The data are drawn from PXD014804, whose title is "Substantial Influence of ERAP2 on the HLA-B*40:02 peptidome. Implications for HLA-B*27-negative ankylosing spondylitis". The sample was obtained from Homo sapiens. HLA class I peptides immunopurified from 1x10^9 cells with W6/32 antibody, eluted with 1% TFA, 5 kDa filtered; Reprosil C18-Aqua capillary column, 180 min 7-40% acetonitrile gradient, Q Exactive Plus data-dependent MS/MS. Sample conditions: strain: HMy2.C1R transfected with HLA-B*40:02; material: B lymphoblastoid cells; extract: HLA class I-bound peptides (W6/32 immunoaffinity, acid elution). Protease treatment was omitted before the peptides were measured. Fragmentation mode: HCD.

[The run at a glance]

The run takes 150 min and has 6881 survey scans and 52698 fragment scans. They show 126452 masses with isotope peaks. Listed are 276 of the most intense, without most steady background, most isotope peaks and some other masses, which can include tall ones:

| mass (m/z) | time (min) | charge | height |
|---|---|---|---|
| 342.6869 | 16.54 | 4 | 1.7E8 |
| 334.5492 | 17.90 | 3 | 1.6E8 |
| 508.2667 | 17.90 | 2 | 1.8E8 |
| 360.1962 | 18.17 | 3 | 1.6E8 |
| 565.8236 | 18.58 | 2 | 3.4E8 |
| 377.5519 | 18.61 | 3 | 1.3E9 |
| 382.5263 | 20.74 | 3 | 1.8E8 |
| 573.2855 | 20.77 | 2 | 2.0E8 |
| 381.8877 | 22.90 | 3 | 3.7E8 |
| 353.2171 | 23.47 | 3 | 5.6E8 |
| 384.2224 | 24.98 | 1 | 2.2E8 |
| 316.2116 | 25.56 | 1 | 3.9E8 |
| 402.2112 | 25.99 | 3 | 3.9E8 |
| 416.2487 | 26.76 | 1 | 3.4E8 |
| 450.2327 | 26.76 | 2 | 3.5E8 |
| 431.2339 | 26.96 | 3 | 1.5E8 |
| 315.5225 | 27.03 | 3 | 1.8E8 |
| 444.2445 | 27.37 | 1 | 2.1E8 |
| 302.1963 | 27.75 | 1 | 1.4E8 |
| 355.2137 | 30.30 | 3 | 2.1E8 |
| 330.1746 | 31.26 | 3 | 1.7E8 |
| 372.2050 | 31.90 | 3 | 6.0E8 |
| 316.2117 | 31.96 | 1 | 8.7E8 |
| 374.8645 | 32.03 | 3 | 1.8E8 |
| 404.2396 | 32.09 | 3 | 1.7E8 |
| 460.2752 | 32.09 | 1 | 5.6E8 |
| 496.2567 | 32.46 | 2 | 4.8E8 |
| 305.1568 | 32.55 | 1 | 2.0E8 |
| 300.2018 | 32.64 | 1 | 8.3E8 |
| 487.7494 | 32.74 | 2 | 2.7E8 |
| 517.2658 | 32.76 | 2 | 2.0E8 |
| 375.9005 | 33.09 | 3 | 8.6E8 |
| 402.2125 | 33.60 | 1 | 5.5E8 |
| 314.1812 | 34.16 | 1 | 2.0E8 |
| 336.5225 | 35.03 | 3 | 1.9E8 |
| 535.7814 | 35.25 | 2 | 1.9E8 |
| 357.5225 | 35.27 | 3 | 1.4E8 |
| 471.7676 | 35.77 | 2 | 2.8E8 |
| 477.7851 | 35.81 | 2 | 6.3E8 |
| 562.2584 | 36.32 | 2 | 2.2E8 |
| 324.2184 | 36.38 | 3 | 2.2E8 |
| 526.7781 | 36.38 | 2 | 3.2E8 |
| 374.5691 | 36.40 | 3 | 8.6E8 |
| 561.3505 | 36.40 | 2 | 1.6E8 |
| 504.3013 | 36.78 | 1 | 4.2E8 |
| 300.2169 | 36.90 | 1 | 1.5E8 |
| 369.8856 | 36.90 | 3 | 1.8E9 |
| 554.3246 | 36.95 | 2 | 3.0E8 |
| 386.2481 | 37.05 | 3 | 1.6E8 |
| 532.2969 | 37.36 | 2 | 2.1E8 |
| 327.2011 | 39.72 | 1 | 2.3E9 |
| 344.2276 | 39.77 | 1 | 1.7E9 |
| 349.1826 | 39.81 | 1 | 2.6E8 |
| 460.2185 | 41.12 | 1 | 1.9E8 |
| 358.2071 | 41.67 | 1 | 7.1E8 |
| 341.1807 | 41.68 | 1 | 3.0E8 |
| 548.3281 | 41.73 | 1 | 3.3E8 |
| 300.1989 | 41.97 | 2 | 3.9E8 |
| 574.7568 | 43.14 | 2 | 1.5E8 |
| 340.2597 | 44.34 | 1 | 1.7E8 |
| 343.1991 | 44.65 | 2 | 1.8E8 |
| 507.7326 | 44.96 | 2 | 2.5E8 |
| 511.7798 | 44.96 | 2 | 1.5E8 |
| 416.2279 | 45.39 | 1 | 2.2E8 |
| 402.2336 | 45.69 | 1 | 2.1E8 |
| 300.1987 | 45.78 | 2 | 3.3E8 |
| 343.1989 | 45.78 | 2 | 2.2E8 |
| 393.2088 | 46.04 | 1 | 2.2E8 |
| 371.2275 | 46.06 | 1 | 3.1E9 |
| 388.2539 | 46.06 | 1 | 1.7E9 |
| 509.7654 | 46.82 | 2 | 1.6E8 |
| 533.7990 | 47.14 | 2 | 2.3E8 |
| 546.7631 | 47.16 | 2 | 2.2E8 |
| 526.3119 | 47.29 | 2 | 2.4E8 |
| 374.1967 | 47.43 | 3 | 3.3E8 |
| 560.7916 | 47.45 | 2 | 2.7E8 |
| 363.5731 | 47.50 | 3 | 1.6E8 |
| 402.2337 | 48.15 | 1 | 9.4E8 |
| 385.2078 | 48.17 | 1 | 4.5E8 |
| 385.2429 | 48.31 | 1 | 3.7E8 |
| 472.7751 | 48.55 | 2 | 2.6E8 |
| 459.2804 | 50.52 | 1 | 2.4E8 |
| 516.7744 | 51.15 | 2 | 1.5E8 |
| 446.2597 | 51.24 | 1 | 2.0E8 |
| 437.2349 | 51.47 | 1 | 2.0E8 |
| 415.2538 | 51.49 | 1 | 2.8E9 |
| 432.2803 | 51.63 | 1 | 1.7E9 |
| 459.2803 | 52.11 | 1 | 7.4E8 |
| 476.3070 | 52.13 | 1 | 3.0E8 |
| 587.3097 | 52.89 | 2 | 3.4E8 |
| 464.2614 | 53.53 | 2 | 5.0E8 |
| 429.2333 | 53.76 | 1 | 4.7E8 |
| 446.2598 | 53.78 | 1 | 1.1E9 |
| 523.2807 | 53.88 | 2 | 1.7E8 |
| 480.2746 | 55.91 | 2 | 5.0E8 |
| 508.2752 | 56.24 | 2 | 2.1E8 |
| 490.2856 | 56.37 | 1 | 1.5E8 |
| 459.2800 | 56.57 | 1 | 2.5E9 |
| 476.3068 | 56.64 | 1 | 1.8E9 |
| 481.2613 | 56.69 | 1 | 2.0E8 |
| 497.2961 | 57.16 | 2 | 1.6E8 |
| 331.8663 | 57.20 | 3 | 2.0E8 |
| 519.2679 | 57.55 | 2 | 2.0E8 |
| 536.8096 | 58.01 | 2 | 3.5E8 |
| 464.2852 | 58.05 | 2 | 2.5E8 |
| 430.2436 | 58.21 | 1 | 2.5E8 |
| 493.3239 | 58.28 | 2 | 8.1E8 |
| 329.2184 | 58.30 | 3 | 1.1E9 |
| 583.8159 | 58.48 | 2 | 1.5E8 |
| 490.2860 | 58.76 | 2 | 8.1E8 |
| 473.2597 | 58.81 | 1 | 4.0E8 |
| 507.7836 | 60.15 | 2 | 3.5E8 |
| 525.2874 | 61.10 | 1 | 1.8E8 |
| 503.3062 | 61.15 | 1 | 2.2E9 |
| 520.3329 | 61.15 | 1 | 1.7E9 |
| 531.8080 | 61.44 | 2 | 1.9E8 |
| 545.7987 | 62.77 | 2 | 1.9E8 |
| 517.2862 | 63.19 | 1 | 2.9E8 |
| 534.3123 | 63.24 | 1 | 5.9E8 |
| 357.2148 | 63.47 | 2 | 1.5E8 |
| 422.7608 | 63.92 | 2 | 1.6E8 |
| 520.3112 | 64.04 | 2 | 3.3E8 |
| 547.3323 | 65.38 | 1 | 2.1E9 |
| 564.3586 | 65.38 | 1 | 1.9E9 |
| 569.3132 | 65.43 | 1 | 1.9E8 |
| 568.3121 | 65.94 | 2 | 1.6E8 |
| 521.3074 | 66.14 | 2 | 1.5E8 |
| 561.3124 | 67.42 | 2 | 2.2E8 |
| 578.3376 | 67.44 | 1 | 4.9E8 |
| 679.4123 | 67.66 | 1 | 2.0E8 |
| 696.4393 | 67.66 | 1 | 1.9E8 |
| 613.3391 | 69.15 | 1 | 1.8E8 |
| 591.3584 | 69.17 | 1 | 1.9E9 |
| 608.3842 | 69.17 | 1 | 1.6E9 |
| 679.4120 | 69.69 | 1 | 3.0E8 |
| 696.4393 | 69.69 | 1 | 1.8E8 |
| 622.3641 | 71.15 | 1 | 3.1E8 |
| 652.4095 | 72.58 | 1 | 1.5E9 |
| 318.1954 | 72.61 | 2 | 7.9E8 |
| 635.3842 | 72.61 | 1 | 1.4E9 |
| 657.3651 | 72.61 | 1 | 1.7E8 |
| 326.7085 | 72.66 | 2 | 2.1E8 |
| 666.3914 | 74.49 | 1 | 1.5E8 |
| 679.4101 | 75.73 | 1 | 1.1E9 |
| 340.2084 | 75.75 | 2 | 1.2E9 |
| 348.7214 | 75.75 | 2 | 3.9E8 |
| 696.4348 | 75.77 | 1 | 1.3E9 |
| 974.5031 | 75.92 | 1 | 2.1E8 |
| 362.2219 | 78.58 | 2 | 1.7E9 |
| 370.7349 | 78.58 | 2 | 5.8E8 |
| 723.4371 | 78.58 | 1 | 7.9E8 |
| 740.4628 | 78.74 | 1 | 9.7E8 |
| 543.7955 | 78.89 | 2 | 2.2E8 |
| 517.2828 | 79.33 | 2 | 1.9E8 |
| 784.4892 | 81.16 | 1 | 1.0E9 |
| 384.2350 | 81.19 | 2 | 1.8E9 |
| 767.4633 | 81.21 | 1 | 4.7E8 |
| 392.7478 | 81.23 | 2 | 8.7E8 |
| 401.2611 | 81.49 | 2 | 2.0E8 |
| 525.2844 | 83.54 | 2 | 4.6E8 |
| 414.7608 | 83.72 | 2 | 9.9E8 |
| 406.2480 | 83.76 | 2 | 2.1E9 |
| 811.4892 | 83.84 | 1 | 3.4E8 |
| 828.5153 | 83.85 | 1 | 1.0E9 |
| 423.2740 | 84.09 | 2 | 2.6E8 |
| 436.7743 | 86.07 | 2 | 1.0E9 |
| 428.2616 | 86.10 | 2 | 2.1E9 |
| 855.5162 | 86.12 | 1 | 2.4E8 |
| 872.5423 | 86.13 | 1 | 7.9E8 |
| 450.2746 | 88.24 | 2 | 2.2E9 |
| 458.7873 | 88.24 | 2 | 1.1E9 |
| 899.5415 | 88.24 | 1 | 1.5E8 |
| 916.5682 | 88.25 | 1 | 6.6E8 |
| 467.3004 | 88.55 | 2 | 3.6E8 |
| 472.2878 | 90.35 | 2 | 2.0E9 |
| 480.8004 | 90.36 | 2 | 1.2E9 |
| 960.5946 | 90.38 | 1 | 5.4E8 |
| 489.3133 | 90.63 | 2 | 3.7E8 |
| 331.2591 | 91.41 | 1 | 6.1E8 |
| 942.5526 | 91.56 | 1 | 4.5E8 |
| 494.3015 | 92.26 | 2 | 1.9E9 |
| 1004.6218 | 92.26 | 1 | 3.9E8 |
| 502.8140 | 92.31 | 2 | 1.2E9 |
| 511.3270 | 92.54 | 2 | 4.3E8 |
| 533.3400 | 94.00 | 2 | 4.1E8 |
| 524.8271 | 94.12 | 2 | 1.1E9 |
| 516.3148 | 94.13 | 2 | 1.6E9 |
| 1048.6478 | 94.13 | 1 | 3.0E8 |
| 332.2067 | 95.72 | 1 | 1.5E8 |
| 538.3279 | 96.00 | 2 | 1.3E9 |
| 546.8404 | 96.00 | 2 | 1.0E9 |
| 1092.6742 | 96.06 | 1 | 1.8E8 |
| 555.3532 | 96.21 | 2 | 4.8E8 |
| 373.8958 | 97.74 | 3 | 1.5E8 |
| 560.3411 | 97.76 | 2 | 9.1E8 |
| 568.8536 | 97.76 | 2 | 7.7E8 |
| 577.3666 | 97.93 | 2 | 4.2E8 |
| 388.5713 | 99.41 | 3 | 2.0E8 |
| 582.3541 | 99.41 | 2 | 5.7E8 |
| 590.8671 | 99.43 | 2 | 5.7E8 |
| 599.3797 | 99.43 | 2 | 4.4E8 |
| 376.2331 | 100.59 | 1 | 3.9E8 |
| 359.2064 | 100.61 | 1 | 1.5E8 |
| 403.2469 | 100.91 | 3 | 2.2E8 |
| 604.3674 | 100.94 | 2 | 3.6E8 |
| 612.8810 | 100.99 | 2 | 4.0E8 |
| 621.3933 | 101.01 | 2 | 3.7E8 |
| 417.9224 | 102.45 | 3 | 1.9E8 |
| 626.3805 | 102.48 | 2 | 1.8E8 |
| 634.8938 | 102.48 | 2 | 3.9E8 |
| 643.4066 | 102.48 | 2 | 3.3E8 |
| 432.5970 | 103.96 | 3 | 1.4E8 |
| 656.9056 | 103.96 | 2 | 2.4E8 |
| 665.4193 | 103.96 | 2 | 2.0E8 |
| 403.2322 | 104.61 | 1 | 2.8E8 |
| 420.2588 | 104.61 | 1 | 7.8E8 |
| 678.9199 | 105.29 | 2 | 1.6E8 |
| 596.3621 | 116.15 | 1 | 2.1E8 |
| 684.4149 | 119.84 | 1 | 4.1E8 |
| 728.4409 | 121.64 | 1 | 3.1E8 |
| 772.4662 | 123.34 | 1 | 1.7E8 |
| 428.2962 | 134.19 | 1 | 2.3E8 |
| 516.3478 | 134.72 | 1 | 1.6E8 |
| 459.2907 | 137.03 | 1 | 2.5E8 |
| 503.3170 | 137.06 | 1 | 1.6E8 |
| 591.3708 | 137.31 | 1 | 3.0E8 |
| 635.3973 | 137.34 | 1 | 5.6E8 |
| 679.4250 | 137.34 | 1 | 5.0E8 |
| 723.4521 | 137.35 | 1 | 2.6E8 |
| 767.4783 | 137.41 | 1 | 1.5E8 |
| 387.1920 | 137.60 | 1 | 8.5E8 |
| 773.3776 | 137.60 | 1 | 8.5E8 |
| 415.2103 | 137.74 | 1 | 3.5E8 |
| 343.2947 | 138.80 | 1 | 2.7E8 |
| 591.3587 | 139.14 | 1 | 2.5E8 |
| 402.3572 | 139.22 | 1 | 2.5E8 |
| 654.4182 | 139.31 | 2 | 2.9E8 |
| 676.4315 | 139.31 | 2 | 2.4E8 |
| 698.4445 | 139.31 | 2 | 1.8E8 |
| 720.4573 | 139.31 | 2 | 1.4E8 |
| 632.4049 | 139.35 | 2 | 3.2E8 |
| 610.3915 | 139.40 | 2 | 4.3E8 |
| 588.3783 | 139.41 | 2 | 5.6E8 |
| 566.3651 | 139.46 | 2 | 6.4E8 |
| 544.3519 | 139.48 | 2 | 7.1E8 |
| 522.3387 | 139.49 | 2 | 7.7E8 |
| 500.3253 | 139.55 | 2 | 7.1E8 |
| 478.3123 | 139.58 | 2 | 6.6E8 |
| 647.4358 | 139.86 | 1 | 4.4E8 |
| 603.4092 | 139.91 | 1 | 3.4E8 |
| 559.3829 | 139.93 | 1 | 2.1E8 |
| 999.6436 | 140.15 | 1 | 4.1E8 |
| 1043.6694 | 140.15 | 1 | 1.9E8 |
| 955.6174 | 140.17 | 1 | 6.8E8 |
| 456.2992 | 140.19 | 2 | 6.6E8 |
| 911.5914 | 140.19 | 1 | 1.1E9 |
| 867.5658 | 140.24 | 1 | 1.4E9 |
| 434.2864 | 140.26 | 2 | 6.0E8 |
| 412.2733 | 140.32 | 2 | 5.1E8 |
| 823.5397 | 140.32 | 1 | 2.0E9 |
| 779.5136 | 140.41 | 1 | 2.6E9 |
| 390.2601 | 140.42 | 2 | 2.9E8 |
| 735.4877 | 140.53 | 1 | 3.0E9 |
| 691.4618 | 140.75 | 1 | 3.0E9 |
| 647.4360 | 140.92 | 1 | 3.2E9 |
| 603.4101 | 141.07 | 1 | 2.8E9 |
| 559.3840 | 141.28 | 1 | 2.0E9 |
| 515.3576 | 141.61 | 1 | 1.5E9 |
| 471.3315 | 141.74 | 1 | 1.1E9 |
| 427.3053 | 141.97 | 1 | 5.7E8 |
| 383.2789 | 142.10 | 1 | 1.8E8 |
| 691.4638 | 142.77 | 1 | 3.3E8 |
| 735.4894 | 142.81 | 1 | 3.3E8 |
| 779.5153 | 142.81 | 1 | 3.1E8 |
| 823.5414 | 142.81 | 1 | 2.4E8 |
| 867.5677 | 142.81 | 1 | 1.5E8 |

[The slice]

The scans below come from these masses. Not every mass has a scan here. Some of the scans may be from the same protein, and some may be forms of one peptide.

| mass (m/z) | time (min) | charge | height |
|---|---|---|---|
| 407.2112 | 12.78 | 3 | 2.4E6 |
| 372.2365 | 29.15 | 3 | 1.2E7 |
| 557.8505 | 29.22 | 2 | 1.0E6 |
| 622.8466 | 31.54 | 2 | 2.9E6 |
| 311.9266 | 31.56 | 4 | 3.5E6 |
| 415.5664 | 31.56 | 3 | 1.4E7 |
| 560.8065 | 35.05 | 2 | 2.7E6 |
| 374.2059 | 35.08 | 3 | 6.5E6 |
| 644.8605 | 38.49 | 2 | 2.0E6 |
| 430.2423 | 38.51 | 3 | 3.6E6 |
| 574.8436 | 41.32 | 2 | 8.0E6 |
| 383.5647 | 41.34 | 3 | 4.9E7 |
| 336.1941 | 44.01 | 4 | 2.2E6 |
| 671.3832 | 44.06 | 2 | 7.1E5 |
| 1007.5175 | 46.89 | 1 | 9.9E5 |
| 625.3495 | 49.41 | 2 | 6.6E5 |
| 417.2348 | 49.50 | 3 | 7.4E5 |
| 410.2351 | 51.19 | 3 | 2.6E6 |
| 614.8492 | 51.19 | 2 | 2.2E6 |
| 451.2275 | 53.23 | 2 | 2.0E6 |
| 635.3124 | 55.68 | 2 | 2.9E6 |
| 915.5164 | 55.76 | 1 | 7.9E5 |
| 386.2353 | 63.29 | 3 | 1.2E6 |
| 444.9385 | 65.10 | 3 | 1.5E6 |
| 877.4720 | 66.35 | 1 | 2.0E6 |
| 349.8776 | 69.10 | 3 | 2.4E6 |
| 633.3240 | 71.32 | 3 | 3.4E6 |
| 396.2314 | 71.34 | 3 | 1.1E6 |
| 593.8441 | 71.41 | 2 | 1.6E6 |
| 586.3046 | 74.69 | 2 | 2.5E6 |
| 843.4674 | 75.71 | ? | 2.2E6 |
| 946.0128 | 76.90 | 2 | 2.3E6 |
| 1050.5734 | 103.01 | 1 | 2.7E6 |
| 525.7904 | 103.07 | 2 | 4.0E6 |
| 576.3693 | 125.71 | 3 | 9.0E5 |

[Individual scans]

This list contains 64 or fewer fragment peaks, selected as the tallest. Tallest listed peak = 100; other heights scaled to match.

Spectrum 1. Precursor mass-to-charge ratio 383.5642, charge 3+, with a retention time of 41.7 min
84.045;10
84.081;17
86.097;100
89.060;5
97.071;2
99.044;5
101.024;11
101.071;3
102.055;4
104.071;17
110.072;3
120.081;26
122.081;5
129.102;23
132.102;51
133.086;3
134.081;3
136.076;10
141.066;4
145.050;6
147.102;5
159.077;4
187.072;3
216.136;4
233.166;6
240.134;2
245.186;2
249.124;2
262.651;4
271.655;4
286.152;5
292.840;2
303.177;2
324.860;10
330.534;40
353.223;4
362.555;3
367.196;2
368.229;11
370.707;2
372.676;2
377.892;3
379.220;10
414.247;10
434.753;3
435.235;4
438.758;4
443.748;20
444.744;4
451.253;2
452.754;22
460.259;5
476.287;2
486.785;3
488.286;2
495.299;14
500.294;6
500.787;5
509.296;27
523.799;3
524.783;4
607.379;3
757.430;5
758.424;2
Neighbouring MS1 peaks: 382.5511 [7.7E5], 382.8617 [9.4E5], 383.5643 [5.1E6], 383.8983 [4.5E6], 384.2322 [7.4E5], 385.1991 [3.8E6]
Peak annotations:
- 132.102: y1
- 245.186: y2
- 607.379: y5
- 286.152: b2
- 414.247: b3
- 271.655: b4++
- 757.430: b6
- 379.220: b6++
- 452.754: b7++
- 509.296: b8++
- 262.651: b4-H2O++
- 370.707: b6-NH3++
- 443.748: b7-H2O++
- 500.294: b8-H2O++
- 500.787: b8-NH3++
- 377.892: precursor-NH3+++
- 216.136: int(SK)
- 476.287: int(SKFI)
- 84.045: imm. E-H2O
- 84.081: imm. K-NH3
- 86.097: imm. L/I
- 101.071: imm. Q
- 102.055: imm. E
- 120.081: imm. F
Peptide candidates:
1. REKQSKFIL [99%]
Protein: Aurora kinase A (AURKA, O14965)

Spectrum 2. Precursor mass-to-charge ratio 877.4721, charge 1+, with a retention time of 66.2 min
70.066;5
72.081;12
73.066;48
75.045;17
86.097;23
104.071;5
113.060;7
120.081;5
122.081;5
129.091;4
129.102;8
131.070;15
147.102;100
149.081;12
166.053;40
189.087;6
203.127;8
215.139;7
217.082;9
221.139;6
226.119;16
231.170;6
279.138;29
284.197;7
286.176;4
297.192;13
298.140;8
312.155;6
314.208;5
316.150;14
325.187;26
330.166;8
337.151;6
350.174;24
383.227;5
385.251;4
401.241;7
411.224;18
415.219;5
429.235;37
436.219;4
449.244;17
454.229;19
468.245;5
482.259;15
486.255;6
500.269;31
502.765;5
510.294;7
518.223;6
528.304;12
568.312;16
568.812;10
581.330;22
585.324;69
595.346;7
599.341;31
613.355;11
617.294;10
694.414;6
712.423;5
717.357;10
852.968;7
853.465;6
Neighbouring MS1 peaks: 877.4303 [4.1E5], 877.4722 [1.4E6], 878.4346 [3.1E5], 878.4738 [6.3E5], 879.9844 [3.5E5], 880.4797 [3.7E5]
Peak annotations:
- 166.053: y1
- 279.138: y2
- 350.174: y3
- 449.244: y4
- 316.150: b3
- 429.235: b4
- 528.304: b5
- 599.341: b6
- 712.423: b7
- 215.139: y2-CH4SO
- 286.176: y3-CH4SO
- 411.224: b4-H2O
- 510.294: b5-H2O
- 581.330: b6-H2O
- 694.414: b7-H2O
- 401.241: a4
- 284.197: int(IVA)
- 312.155: int(DTI-H2O)
- 314.208: int(TIV)
- 330.166: int(DTI)
- 72.081: imm. V
- 86.097: imm. L/I
Peptide candidates:
1. VDTIVAIM[Oxidation] [70%]
2. SDLLVAIM[Oxidation] [10%]
3. LDSLVAIM[Oxidation] [10%]
The evidence is split between these peptides.

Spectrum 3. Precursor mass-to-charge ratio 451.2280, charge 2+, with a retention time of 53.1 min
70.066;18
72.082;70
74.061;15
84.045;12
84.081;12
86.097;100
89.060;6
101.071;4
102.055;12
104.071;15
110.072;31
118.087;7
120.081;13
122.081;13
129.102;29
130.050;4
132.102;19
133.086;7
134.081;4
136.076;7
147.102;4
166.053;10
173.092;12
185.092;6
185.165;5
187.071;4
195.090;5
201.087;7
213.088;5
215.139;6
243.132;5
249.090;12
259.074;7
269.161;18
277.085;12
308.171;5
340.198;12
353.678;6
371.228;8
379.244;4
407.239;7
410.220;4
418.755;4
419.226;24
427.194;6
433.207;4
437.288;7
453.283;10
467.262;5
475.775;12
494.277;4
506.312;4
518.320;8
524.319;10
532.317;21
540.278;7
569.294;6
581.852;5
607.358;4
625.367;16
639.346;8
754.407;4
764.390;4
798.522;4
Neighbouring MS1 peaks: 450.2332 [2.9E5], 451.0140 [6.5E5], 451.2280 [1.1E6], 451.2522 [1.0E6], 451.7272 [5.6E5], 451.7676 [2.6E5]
Peak annotations:
- 132.102: y1
- 269.161: y2
- 340.198: y3
- 453.283: y4
- 524.319: y5
- 625.367: y6
- 754.407: y7
- 277.085: b2
- 607.358: y6-H2O
- 213.088: b2-CH4SO
- 259.074: b2-H2O
- 569.294: b6-CH4SO
- 249.090: a2
- 419.226: precursor-CH4SO++
- 74.061: imm. T
- 84.045: imm. E-H2O
- 86.097: imm. L/I
- 102.055: imm. E
- 110.072: imm. H
Peptide candidates:
1. M[Oxidation]ETALAHL [99%]
Protein: E3 ubiquitin-protein ligase Praja-2 (PJA2, O43164) (or a close relative)

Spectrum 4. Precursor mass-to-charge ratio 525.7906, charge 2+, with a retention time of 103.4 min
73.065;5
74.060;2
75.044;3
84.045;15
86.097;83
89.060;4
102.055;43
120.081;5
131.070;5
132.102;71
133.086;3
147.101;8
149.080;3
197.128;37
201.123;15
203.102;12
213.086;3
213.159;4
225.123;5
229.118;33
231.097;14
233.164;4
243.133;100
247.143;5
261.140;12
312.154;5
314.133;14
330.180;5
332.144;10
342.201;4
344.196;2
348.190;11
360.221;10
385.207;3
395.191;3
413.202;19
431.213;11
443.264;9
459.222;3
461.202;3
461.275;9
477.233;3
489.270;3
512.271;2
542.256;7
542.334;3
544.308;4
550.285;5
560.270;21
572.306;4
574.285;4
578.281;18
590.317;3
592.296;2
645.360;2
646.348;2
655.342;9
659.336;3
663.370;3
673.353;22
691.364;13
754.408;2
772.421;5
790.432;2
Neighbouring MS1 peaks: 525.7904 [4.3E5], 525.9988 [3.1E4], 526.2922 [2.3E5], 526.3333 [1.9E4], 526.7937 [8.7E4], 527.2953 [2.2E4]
Peak annotations:
- 132.102: y1
- 231.097: b2
- 332.144: b3
- 431.213: b4
- 578.281: b5
- 691.364: b6
- 790.432: b7
- 243.133: y2-H2O
- 342.201: y3-H2O
- 213.086: b2-H2O
- 314.133: b3-H2O
- 413.202: b4-H2O
- 560.270: b5-H2O
- 673.353: b6-H2O
- 772.421: b7-H2O
- 74.060: a1
- 203.102: a2
- 550.285: a5
- 663.370: a6
- 201.123: int(TV)
- 213.159: int(IV)
- 229.118: int(VE)
- 247.143: int(VF)
- 330.180: int(TVF-H2O)
- 348.190: int(TVF)
- 461.275: int(TVFI)
- 477.233: int(ETVF)
- 489.270: int(FIVE)
- 84.045: imm. E-H2O
- 86.097: imm. L/I
- 102.055: imm. E
- 120.081: imm. F
Peptide candidates:
1. TETVFIVEI [99%]
Protein: Translocon-associated protein subunit delta (SSR4, P51571)

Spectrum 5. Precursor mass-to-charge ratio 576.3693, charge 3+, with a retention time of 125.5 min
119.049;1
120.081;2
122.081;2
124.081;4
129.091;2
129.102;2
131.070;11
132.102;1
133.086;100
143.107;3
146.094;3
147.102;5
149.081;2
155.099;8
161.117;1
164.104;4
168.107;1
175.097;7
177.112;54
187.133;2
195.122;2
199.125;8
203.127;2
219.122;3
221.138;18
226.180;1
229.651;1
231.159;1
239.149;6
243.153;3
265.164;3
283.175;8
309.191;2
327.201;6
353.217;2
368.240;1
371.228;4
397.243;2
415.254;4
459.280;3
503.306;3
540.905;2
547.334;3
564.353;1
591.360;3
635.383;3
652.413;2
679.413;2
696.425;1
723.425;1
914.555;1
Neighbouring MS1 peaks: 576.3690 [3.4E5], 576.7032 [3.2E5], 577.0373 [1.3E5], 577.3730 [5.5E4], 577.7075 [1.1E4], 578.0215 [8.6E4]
Peak annotations: nothing assigned
Peptide candidates: no confident match

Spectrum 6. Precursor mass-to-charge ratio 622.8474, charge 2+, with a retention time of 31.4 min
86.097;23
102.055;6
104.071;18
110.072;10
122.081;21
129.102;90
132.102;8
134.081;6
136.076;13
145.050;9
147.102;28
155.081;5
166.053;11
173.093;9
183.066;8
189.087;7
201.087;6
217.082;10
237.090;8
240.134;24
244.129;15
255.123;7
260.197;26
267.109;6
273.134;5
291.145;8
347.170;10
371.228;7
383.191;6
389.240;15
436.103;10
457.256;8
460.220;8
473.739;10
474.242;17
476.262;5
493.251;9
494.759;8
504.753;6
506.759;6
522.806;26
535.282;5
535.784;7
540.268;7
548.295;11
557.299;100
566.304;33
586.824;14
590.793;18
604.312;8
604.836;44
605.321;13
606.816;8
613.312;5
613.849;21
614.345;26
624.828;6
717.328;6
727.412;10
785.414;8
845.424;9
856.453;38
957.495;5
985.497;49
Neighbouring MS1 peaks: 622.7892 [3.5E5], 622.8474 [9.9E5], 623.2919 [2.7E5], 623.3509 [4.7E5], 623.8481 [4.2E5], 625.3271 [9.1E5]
Peak annotations:
- 132.102: y1
- 260.197: y2
- 389.240: y3
- 522.806: y8++
- 201.087: b2
- 727.412: b6
- 856.453: b7
- 985.497: b8
- 493.251: b8++
- 557.299: b9++
- 371.228: y3-H2O
- 548.295: b9-H2O++
- 173.093: a2
- 957.495: a8
- 86.097: imm. L/I
- 102.055: imm. E
Peptide candidates:
1. AEKREIEEKL [95%]
Protein: ADP-ribose pyrophosphatase, mitochondrial (NUDT9, Q9BW91)

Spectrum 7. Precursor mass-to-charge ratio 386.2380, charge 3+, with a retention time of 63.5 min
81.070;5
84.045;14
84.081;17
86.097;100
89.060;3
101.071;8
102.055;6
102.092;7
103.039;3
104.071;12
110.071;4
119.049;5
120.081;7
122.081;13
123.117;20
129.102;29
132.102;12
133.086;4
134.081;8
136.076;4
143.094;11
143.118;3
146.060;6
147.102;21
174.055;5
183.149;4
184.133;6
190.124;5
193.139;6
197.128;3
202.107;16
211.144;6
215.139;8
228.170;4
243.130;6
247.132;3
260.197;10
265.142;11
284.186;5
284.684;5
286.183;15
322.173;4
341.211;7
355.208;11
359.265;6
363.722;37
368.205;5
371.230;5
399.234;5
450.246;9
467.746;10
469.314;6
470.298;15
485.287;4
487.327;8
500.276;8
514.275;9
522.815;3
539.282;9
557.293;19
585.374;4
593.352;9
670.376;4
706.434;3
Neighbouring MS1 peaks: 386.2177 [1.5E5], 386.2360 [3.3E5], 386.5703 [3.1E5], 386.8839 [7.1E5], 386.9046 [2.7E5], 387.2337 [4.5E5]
Peak annotations:
- 132.102: y1
- 260.197: y2
- 359.265: y3
- 487.327: y4
- 371.230: b3
- 500.276: b4
- 557.293: b5
- 670.376: b6
- 469.314: y4-H2O
- 470.298: y4-NH3
- 539.282: b5-H2O
- 84.045: imm. E-H2O
- 84.081: imm. K-NH3
- 86.097: imm. L/I
- 101.071: imm. Q
- 102.055: imm. E
Peptide candidates:
1. KELEGLQVKI [99%]
Protein: Alpha-taxilin (TXLNA, P40222)

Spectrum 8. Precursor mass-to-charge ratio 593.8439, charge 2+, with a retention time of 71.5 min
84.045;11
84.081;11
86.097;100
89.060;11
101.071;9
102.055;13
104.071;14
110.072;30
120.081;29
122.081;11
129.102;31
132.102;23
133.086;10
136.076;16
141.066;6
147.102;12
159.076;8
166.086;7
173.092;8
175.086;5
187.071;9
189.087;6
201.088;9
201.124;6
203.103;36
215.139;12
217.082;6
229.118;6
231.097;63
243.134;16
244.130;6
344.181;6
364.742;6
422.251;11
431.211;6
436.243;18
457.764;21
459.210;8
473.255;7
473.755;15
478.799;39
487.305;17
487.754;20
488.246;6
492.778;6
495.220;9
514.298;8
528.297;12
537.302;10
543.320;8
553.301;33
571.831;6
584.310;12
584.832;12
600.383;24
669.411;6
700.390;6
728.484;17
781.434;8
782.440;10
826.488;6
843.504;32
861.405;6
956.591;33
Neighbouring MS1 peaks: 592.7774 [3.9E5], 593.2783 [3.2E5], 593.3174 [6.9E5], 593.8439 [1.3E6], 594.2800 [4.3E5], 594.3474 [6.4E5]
Peak annotations:
- 132.102: y1
- 600.383: y5
- 728.484: y6
- 364.742: y6++
- 843.504: y7
- 956.591: y8
- 478.799: y8++
- 543.320: y9++
- 231.097: b2
- 344.181: b3
- 459.210: b4
- 700.390: b6
- 492.778: b8++
- 528.297: b9++
- 203.103: a2
- 431.211: a4
- 584.832: precursor-H2O++
- 201.124: int(LD-CO)
- 215.139: int(EL-CO)
- 229.118: int(LD)
- 243.134: int(EL)
- 244.130: int(DK)
- 84.045: imm. E-H2O
- 84.081: imm. K-NH3
- 86.097: imm. L/I
- 101.071: imm. Q
- 102.055: imm. E
Peptide candidates:
1. TELDKIRQAL [99%]
Protein: Cytoplasmic dynein 1 heavy chain 1 (DYNC1H1, Q14204)

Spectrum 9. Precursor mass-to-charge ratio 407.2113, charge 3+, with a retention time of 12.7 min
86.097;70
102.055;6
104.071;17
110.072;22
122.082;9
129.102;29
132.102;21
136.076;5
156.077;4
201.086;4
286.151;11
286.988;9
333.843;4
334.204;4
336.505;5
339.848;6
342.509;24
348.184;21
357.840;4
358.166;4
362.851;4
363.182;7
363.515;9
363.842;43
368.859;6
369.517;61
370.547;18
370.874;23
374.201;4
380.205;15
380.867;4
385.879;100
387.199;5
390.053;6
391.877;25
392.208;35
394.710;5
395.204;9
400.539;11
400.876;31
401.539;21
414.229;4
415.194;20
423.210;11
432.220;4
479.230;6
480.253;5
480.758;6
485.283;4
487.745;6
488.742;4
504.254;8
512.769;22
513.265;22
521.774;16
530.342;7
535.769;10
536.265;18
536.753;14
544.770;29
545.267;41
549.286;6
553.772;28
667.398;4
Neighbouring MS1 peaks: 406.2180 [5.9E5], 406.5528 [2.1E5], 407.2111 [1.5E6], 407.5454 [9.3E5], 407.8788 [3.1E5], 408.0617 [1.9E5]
Peak annotations:
- 132.102: y1
- 549.286: y4
- 286.151: b2
- 415.194: b3
- 414.229: b6++
- 487.745: b7++
- 544.770: b8++
- 485.283: y4-CH4SO
- 394.710: y6-NH3++
- 479.230: b7-NH3++
- 387.199: a3
- 385.879: precursor-CH4SO+++
- 401.539: precursor-NH3+++
- 86.097: imm. L/I
- 102.055: imm. E
Peptide candidates:
1. REEQKRM[Oxidation]NL [99%]
Protein: Serine protease FAM111B (FAM111B, Q6SJ93)

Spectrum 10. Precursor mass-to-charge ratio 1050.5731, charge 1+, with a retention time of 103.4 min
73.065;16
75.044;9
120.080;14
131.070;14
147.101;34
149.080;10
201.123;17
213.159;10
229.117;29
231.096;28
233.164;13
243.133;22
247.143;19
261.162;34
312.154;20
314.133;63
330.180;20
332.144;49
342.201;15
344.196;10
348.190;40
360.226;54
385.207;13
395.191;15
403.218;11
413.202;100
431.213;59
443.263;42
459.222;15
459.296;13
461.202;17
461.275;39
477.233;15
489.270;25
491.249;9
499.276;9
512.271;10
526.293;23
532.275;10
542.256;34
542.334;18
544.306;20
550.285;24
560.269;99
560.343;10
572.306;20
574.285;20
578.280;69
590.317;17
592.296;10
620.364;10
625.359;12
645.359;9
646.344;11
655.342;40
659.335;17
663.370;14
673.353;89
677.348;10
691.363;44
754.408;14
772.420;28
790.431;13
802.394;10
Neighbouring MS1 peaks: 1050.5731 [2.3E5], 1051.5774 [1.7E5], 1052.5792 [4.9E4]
Same neutral mass as scan 4, in a different charge state and at about the same time. The peaks in common include scan 4's b2, b3, b4, b5, b6 and b7.
Peak annotations:
- 620.364: y5
- 231.096: b2
- 332.144: b3
- 431.213: b4
- 578.280: b5
- 691.363: b6
- 790.431: b7
- 243.133: y2-H2O
- 342.201: y3-H2O
- 413.202: b4-H2O
- 560.269: b5-H2O
- 673.353: b6-H2O
- 772.420: b7-H2O
- 403.218: a4
- 550.285: a5
- 663.370: a6
- 330.180: int(TVF-H2O)
- 348.190: int(TVF)
- 360.226: int(VFI)
- 459.296: int(VFIV)
- 461.275: int(TVFI)
- 477.233: int(ETVF)
- 489.270: int(FIVE)
- 120.080: imm. F
Peptide candidates:
1. TETVFIVEI [99%]
Protein: Translocon-associated protein subunit delta (SSR4, P51571)

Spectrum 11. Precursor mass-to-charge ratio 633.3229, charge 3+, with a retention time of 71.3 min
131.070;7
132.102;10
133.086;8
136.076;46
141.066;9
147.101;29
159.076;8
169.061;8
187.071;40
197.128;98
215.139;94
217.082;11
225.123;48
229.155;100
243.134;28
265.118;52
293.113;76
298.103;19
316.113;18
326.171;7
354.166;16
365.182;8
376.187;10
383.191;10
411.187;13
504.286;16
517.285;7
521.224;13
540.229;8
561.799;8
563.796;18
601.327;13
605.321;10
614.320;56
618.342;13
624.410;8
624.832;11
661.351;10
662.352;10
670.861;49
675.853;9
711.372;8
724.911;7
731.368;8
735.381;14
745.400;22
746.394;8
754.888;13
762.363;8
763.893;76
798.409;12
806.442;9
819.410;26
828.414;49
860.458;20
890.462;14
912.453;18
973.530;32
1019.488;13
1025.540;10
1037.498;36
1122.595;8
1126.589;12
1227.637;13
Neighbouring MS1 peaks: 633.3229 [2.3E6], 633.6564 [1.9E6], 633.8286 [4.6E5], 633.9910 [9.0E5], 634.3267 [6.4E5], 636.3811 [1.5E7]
Peak annotations: nothing assigned
Peptide candidates: not identified

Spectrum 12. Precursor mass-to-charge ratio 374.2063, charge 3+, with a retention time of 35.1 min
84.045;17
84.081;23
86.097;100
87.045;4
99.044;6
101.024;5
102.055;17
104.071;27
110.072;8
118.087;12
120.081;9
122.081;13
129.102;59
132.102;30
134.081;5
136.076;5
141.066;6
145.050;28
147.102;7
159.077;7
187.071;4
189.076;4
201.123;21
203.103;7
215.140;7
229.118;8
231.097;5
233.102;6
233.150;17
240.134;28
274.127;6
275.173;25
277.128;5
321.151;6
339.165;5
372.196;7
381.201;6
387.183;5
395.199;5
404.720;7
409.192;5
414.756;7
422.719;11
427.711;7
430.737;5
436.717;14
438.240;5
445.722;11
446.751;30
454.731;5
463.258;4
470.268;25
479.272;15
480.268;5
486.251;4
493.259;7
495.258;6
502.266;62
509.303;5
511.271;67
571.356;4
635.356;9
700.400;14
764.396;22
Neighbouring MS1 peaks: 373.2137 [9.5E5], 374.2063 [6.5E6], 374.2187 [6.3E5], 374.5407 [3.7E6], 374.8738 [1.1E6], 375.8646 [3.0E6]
Peak annotations:
- 132.102: y1
- 233.150: y2
- 635.356: y5
- 764.396: y6
- 446.751: y7++
- 511.271: y8++
- 229.118: b2
- 486.251: b4
- 395.199: b6++
- 495.258: b8++
- 215.140: y2-H2O
- 571.356: y5-CH4SO
- 700.400: y6-CH4SO
- 438.240: y7-NH3++
- 479.272: y8-CH4SO++
- 502.266: y8-H2O++
- 201.123: a2
- 84.045: imm. E-H2O
- 84.081: imm. K-NH3
- 86.097: imm. L/I
- 102.055: imm. E
Peptide candidates:
1. VEKEM[Oxidation]RVTL [99%]
Protein: Cytoplasmic dynein 1 heavy chain 1 (DYNC1H1, Q14204)

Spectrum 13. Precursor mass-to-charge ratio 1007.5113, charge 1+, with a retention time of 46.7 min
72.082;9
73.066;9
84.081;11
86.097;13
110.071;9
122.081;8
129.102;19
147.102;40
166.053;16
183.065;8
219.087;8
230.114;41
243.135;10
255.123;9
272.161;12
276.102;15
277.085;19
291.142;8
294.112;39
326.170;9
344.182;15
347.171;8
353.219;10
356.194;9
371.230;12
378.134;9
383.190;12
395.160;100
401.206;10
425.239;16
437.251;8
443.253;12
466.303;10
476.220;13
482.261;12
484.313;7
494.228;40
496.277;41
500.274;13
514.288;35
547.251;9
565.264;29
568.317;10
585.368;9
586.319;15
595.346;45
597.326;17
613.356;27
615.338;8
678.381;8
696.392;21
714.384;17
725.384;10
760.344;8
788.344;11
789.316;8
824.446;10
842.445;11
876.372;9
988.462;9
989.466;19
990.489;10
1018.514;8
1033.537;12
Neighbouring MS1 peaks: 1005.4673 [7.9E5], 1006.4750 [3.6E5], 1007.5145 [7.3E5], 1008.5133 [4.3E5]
Peak annotations:
- 166.053: y1
- 294.112: y2
- 395.160: y3
- 494.228: y4
- 565.264: y5
- 243.135: b2
- 344.182: b3
- 443.253: b4
- 514.288: b5
- 613.356: b6
- 230.114: y2-CH4SO
- 276.102: y2-H2O
- 476.220: y4-H2O
- 547.251: y5-H2O
- 425.239: b4-H2O
- 496.277: b5-H2O
- 595.346: b6-H2O
- 696.392: b7-H2O
- 824.446: b8-H2O
- 990.489: precursor-NH3
- 272.161: int(TVA)
- 371.230: int(TVAV)
- 401.206: int(ETVA)
- 72.082: imm. V
- 86.097: imm. L/I
Peptide candidates:
1. LETVAVTQM[Oxidation] [99%]
Protein: Actin-like protein 8 (ACTL8, Q9H568)

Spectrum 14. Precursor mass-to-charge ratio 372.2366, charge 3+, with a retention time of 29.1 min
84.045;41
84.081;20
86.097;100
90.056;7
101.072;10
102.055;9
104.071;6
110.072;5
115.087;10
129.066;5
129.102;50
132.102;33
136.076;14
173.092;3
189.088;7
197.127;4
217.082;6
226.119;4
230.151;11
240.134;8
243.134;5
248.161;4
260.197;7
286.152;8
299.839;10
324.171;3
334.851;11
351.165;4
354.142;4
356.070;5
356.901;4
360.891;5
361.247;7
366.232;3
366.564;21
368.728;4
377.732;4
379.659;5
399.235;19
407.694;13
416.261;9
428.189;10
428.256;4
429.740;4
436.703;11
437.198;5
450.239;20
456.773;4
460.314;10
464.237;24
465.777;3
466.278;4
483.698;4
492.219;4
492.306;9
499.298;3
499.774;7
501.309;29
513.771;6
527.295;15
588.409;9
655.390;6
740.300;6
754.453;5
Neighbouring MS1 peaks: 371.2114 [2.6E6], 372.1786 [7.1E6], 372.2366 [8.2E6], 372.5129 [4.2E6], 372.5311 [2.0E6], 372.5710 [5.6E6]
Peak annotations:
- 132.102: y1
- 260.197: y2
- 361.247: y3
- 460.314: y4
- 588.409: y5
- 286.152: b2
- 399.235: b3
- 527.295: b4
- 655.390: b5
- 754.453: b6
- 377.732: b6++
- 428.256: b7++
- 492.306: b8++
- 368.728: b6-H2O++
- 499.298: a4
- 366.232: precursor-H2O+++
- 366.564: precursor-NH3+++
- 84.045: imm. E-H2O
- 84.081: imm. K-NH3
- 86.097: imm. L/I
- 101.072: imm. Q
- 102.055: imm. E
Peptide candidates:
1. REIQKVTKL [99%]
Protein: Cytoplasmic dynein 1 heavy chain 1 (DYNC1H1, Q14204)

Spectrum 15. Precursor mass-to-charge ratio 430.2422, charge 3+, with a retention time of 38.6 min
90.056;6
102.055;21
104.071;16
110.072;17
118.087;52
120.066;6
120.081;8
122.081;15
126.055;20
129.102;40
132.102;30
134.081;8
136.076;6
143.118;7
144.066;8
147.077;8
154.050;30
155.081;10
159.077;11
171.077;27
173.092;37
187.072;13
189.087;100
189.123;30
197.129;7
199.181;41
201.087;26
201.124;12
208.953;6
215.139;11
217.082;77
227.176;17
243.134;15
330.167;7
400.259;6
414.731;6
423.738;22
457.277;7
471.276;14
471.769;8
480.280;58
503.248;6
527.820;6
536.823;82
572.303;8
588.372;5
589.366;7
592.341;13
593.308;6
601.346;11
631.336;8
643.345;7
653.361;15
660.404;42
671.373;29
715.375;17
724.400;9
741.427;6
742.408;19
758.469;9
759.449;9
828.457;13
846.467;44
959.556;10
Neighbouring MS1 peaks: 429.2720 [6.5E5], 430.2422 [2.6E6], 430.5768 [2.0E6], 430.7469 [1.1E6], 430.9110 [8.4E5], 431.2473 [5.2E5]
Peak annotations:
- 132.102: y1
- 503.248: y4
- 631.336: y5
- 846.467: y7
- 423.738: y7++
- 959.556: y8
- 480.280: y8++
- 536.823: y9++
- 601.346: y10++
- 217.082: b2
- 330.167: b3
- 243.134: y2-H2O
- 741.427: y6-H2O
- 742.408: y6-NH3
- 828.457: y7-H2O
- 414.731: y7-H2O++
- 471.276: y8-H2O++
- 471.769: y8-NH3++
- 527.820: y9-H2O++
- 592.341: y10-H2O++
- 189.087: a2
- 199.181: int(IL-CO)
- 201.124: int(LS)
- 227.176: int(IL)
- 102.055: imm. E
Peptide candidates:
1. SEILSKKQNEL [99%]
Protein: DNA repair protein RAD50 (RAD50, Q92878)

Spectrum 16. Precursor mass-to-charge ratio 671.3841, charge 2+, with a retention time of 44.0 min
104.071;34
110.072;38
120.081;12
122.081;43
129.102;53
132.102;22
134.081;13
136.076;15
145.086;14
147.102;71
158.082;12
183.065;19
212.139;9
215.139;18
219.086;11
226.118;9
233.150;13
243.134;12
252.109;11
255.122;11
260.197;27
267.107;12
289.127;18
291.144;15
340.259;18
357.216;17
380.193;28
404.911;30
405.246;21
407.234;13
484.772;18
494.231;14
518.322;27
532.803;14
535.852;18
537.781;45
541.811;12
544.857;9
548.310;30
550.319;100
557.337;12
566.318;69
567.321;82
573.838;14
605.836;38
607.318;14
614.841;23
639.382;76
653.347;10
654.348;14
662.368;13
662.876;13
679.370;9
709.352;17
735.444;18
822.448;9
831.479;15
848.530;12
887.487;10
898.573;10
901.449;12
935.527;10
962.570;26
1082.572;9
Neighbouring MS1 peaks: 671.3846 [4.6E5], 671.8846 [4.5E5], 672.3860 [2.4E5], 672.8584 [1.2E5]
Peak annotations:
- 132.102: y1
- 260.197: y2
- 407.234: y3
- 735.444: y6
- 848.530: y7
- 962.570: y8
- 550.319: y9++
- 614.841: y10++
- 243.134: b2
- 380.193: b3
- 494.231: b4
- 607.318: b5
- 822.448: b7
- 935.527: b8
- 1082.572: b9
- 605.836: b10++
- 898.573: y8-CH4SO
- 518.322: y9-CH4SO++
- 541.811: y9-NH3++
- 215.139: a2
- 639.382: precursor-CH4SO++
- 662.876: precursor-NH3++
- 110.072: imm. H
Peptide candidates:
1. IEHNLSKIM[Oxidation]KL [99%]
Protein: DNA repair protein RAD50 (RAD50, Q92878)

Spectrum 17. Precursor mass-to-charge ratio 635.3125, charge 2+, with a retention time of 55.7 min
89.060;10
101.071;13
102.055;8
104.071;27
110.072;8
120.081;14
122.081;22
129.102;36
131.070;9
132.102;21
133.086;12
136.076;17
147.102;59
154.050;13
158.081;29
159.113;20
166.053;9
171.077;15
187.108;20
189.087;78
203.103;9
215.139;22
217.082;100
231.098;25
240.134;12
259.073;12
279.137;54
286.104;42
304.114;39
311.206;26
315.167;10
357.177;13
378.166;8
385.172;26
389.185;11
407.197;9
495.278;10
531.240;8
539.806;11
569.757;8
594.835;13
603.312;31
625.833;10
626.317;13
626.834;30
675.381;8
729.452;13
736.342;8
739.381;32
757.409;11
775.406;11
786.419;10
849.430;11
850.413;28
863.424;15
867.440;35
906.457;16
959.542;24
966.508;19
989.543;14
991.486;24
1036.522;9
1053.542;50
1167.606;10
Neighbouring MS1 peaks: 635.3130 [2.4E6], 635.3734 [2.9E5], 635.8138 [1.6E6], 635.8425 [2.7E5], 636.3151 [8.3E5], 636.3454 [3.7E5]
Peak annotations:
- 132.102: y1
- 279.137: y2
- 407.197: y3
- 739.381: y6
- 867.440: y7
- 966.508: y8
- 1053.542: y9
- 217.082: b2
- 304.114: b3
- 531.240: b5
- 863.424: b8
- 991.486: b9
- 215.139: y2-CH4SO
- 389.185: y3-H2O
- 675.381: y6-CH4SO
- 850.413: y7-NH3
- 989.543: y9-CH4SO
- 1036.522: y9-NH3
- 286.104: b3-H2O
- 385.172: b4-H2O
- 189.087: a2
- 603.312: precursor-CH4SO++
- 159.113: int(SV-CO)
- 187.108: int(SV)
- 315.167: int(SVQ)
- 101.071: imm. Q
- 102.055: imm. E
- 120.081: imm. F
Peptide candidates:
1. SESVQKGFQM[Oxidation]L [99%]
Protein: COMM domain-containing protein 3 (COMMD3, Q9UBI1)

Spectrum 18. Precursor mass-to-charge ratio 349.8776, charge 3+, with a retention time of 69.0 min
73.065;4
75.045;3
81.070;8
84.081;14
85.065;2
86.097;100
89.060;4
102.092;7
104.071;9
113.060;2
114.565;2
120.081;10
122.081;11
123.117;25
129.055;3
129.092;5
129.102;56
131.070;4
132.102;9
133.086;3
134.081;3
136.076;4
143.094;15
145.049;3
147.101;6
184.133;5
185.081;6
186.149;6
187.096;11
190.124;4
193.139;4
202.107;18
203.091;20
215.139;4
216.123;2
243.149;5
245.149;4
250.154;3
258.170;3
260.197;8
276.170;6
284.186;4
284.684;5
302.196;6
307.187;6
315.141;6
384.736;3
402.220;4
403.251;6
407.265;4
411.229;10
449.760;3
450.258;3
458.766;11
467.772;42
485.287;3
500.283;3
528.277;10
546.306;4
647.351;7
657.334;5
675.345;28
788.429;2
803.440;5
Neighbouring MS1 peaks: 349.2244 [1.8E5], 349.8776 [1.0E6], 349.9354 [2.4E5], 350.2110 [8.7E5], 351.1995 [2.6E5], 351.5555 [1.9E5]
Peak annotations:
- 132.102: y1
- 260.197: y2
- 407.265: y3
- 403.251: y6++
- 467.772: y7++
- 528.277: b4
- 788.429: b6
- 458.766: b7++
- 449.760: b7-H2O++
- 450.258: b7-NH3++
- 215.139: a2
- 500.283: a4
- 546.306: int(RELF)
- 84.081: imm. K-NH3
- 86.097: imm. L/I
- 120.081: imm. F
Peptide candidates:
1. LERELFKL [65%]
2. IERFEKIL [35%]
The evidence is split between these peptides.
Protein: ATP synthase peripheral stalk subunit F6, mitochondrial (ATP5PF, P18859), if the peptide is right

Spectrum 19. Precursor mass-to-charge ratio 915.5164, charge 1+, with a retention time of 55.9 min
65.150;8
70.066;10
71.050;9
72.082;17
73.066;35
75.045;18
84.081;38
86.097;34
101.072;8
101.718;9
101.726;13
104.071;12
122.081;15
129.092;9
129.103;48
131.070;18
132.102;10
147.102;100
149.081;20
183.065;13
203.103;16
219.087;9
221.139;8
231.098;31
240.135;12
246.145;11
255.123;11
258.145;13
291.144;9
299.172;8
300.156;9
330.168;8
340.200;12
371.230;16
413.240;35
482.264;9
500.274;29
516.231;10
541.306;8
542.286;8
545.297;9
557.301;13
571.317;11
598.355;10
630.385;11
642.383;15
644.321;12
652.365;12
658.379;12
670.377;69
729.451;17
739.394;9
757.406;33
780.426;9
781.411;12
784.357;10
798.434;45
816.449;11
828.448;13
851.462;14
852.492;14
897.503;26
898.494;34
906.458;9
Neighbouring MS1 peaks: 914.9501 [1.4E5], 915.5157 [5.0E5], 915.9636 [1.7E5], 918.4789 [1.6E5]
Against scan 7, the neutral mass is about 241.18 Da lighter. Shared peaks include that scan's b3, b4, b5 and b6. Shifted by that mass: scan 7's y4 to 246.145 (y2 here).
Peak annotations:
- 246.145: y2
- 545.297: y5
- 658.379: y6
- 258.145: b2
- 371.230: b3
- 500.274: b4
- 557.301: b5
- 670.377: b6
- 798.434: b7
- 482.264: b4-H2O
- 652.365: b6-H2O
- 780.426: b7-H2O
- 781.411: b7-NH3
- 642.383: a6
- 897.503: precursor-H2O
- 898.494: precursor-NH3
- 299.172: int(GLQ)
- 300.156: int(LEG)
- 413.240: int(LEGL)
- 72.082: imm. V
- 84.081: imm. K-NH3
- 86.097: imm. L/I
- 101.072: imm. Q
Peptide candidates:
1. KELEGLQV [99%]
Protein: Alpha-taxilin (TXLNA, P40222)

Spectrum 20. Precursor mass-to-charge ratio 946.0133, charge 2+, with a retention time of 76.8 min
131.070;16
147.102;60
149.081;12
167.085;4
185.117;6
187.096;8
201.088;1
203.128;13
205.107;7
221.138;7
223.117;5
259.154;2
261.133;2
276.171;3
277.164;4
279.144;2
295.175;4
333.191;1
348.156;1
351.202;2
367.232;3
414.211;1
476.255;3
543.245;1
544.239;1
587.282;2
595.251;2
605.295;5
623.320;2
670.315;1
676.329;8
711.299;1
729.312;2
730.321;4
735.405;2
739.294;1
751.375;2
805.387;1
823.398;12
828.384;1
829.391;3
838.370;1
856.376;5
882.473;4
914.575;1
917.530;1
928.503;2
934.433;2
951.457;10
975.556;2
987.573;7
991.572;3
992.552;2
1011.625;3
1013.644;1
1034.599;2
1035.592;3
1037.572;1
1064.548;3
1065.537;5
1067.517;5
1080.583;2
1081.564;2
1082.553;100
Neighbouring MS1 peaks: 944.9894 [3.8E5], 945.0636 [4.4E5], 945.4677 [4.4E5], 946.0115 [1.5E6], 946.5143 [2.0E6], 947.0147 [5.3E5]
Peak annotations: nothing assigned
Peptide candidates: unassigned

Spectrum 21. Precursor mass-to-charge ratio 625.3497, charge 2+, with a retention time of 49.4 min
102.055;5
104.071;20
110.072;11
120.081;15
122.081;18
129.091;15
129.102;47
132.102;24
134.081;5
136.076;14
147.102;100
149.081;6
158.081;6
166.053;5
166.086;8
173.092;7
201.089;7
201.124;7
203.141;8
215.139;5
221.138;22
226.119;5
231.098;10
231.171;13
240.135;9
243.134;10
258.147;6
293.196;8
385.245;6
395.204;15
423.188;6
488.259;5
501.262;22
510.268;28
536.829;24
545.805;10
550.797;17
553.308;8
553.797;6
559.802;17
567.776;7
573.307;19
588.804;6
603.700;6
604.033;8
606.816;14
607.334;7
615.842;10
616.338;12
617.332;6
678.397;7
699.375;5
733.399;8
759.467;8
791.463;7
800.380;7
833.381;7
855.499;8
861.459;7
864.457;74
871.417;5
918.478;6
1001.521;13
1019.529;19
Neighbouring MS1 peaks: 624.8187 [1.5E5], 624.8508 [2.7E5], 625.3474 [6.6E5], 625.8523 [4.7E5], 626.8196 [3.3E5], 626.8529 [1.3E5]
Peak annotations:
- 132.102: y1
- 231.171: y2
- 855.499: y9
- 258.147: b2
- 395.204: b3
- 733.399: b6
- 861.459: b8
- 918.478: b9
- 1019.529: b10
- 510.268: b10++
- 559.802: b11++
- 240.135: b2-H2O
- 1001.521: b10-H2O
- 501.262: b10-H2O++
- 550.797: b11-H2O++
- 616.338: precursor-H2O++
- 102.055: imm. E
- 110.072: imm. H
Peptide candidates:
1. KEHPQLGAGTVL [99%]
Protein: Natural cytotoxicity triggering receptor 3 (NCR3, O14931)

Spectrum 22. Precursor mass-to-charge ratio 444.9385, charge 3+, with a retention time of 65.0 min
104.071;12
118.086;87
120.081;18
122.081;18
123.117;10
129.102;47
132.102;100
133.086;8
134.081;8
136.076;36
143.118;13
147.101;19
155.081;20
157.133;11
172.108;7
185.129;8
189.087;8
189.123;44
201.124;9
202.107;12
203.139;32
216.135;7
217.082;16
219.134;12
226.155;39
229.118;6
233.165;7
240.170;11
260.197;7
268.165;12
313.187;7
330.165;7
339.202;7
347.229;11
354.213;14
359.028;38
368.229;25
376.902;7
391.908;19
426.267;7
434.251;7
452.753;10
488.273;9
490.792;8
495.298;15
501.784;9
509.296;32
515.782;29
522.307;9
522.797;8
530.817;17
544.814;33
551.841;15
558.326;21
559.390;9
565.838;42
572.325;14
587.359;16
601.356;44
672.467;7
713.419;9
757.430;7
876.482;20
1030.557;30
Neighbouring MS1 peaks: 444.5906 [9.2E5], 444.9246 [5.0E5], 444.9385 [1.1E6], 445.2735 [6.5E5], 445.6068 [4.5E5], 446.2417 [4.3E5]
Compared with scan 1, this peptide measures about 184.12 Da heavier. Shared peaks include that scan's b6, b7++, b8++ and y1.
Peak annotations:
- 132.102: y1
- 203.139: y2
- 757.430: b6
- 452.753: b7++
- 509.296: b8++
- 565.838: b9++
- 601.356: b10++
- 185.129: y2-H2O
- 120.081: imm. F
Peptide candidates:
1. REKQSKFILAL [99%]
Protein: Aurora kinase A (AURKA, O14965)

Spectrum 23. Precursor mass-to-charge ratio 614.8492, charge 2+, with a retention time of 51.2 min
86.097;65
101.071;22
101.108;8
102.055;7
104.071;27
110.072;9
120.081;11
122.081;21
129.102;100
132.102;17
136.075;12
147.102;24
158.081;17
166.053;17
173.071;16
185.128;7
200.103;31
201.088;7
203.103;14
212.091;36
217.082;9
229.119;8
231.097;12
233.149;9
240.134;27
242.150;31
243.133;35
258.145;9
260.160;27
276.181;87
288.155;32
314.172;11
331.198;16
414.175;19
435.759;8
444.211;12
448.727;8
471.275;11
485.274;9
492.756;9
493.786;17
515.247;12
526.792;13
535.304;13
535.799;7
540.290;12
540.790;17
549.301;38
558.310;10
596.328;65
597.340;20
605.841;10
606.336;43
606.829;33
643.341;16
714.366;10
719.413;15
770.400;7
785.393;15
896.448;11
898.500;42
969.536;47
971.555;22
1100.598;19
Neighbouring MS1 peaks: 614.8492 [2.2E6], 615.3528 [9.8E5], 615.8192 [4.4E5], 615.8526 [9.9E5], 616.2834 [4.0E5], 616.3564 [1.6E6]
Peak annotations:
- 132.102: y1
- 260.160: y2
- 331.198: y3
- 971.555: y10
- 1100.598: y11
- 258.145: b2
- 444.211: b4
- 515.247: b5
- 643.341: b6
- 898.500: b9
- 969.536: b10
- 485.274: b10++
- 549.301: b11++
- 242.150: y2-H2O
- 243.133: y2-NH3
- 314.172: y3-NH3
- 240.134: b2-H2O
- 540.790: b11-NH3++
- 101.108: a1
- 605.841: precursor-H2O++
- 606.336: precursor-NH3++
- 86.097: imm. L/I
- 101.071: imm. Q
- 102.055: imm. E
Peptide candidates:
1. KEADAKAAIAQL [99%]
Protein: RNA-binding protein 14 (RBM14, Q96PK6)

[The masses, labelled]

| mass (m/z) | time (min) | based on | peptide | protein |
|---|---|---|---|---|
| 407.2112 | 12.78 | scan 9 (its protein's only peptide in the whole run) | REEQKRM[Oxidation]NL | FAM111B (rests on one peptide) |
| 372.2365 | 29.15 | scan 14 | REIQKVTKL | DYNC1H1 |
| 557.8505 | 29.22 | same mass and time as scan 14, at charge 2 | REIQKVTKL | DYNC1H1 |
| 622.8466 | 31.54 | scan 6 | AEKREIEEKL | NUDT9 |
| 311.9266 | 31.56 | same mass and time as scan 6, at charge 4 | AEKREIEEKL | NUDT9 |
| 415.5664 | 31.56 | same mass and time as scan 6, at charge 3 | AEKREIEEKL | NUDT9 |
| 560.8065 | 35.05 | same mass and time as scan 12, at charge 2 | VEKEM[Oxidation]RVTL | DYNC1H1 |
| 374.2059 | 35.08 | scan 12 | VEKEM[Oxidation]RVTL | DYNC1H1 |
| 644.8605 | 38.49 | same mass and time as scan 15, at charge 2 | SEILSKKQNEL | RAD50 |
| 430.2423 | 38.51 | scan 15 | SEILSKKQNEL | RAD50 |
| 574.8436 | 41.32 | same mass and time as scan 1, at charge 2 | REKQSKFIL | AURKA |
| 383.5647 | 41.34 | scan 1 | REKQSKFIL | AURKA |
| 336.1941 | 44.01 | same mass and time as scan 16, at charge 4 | IEHNLSKIM[Oxidation]KL | RAD50 |
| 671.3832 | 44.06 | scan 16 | IEHNLSKIM[Oxidation]KL | RAD50 |
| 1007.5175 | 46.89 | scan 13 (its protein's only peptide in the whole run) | LETVAVTQM[Oxidation] | ACTL8 (rests on one peptide) |
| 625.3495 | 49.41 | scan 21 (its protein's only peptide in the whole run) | KEHPQLGAGTVL | NCR3 (rests on one peptide) |
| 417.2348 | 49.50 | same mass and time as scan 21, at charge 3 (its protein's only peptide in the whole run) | KEHPQLGAGTVL | NCR3 (rests on one peptide) |
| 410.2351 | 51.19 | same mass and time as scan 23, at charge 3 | KEADAKAAIAQL | RBM14 |
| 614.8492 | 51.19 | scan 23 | KEADAKAAIAQL | RBM14 |
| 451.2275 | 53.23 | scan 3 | M[Oxidation]ETALAHL | PJA2 (or a close relative) |
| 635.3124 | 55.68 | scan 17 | SESVQKGFQM[Oxidation]L | COMMD3 |
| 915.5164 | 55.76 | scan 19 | KELEGLQV | TXLNA |
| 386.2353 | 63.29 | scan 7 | KELEGLQVKI | TXLNA |
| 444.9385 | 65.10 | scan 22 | REKQSKFILAL | AURKA |
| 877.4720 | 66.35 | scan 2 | VDTIVAIM[Oxidation] (uncertain) | - |
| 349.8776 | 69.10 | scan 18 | LERELFKL (uncertain) | ATP5PF, if the peptide is right |
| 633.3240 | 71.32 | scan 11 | not assigned | - |
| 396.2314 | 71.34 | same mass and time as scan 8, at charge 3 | TELDKIRQAL | DYNC1H1 |
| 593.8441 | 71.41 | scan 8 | TELDKIRQAL | DYNC1H1 |
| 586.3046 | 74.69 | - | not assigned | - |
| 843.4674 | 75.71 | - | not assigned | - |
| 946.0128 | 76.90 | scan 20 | not assigned | - |
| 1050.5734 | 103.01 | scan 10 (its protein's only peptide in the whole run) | TETVFIVEI | SSR4 (rests on one peptide) |
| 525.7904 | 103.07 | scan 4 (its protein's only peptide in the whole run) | TETVFIVEI | SSR4 (rests on one peptide) |
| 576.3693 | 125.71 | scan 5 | not assigned | - |

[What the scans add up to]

- Scans 1 and 22: 2 peptides of Aurora kinase A (AURKA, O14965). These scans cover residues 151-161 of its 403 residues.
- Scans 7 and 19: 2 peptides of Alpha-taxilin (TXLNA, P40222). These scans cover residues 455-464 of its 546 residues.
- Scans 8, 12 and 14: 3 peptides of Cytoplasmic dynein 1 heavy chain 1 (DYNC1H1, Q14204). These scans cover residues 254-262, 348-357 and 1705-1713 of its 4646 residues.
- Scans 15 and 16: 2 peptides of DNA repair protein RAD50 (RAD50, Q92878). These scans cover residues 258-268 and 447-457 of its 1312 residues.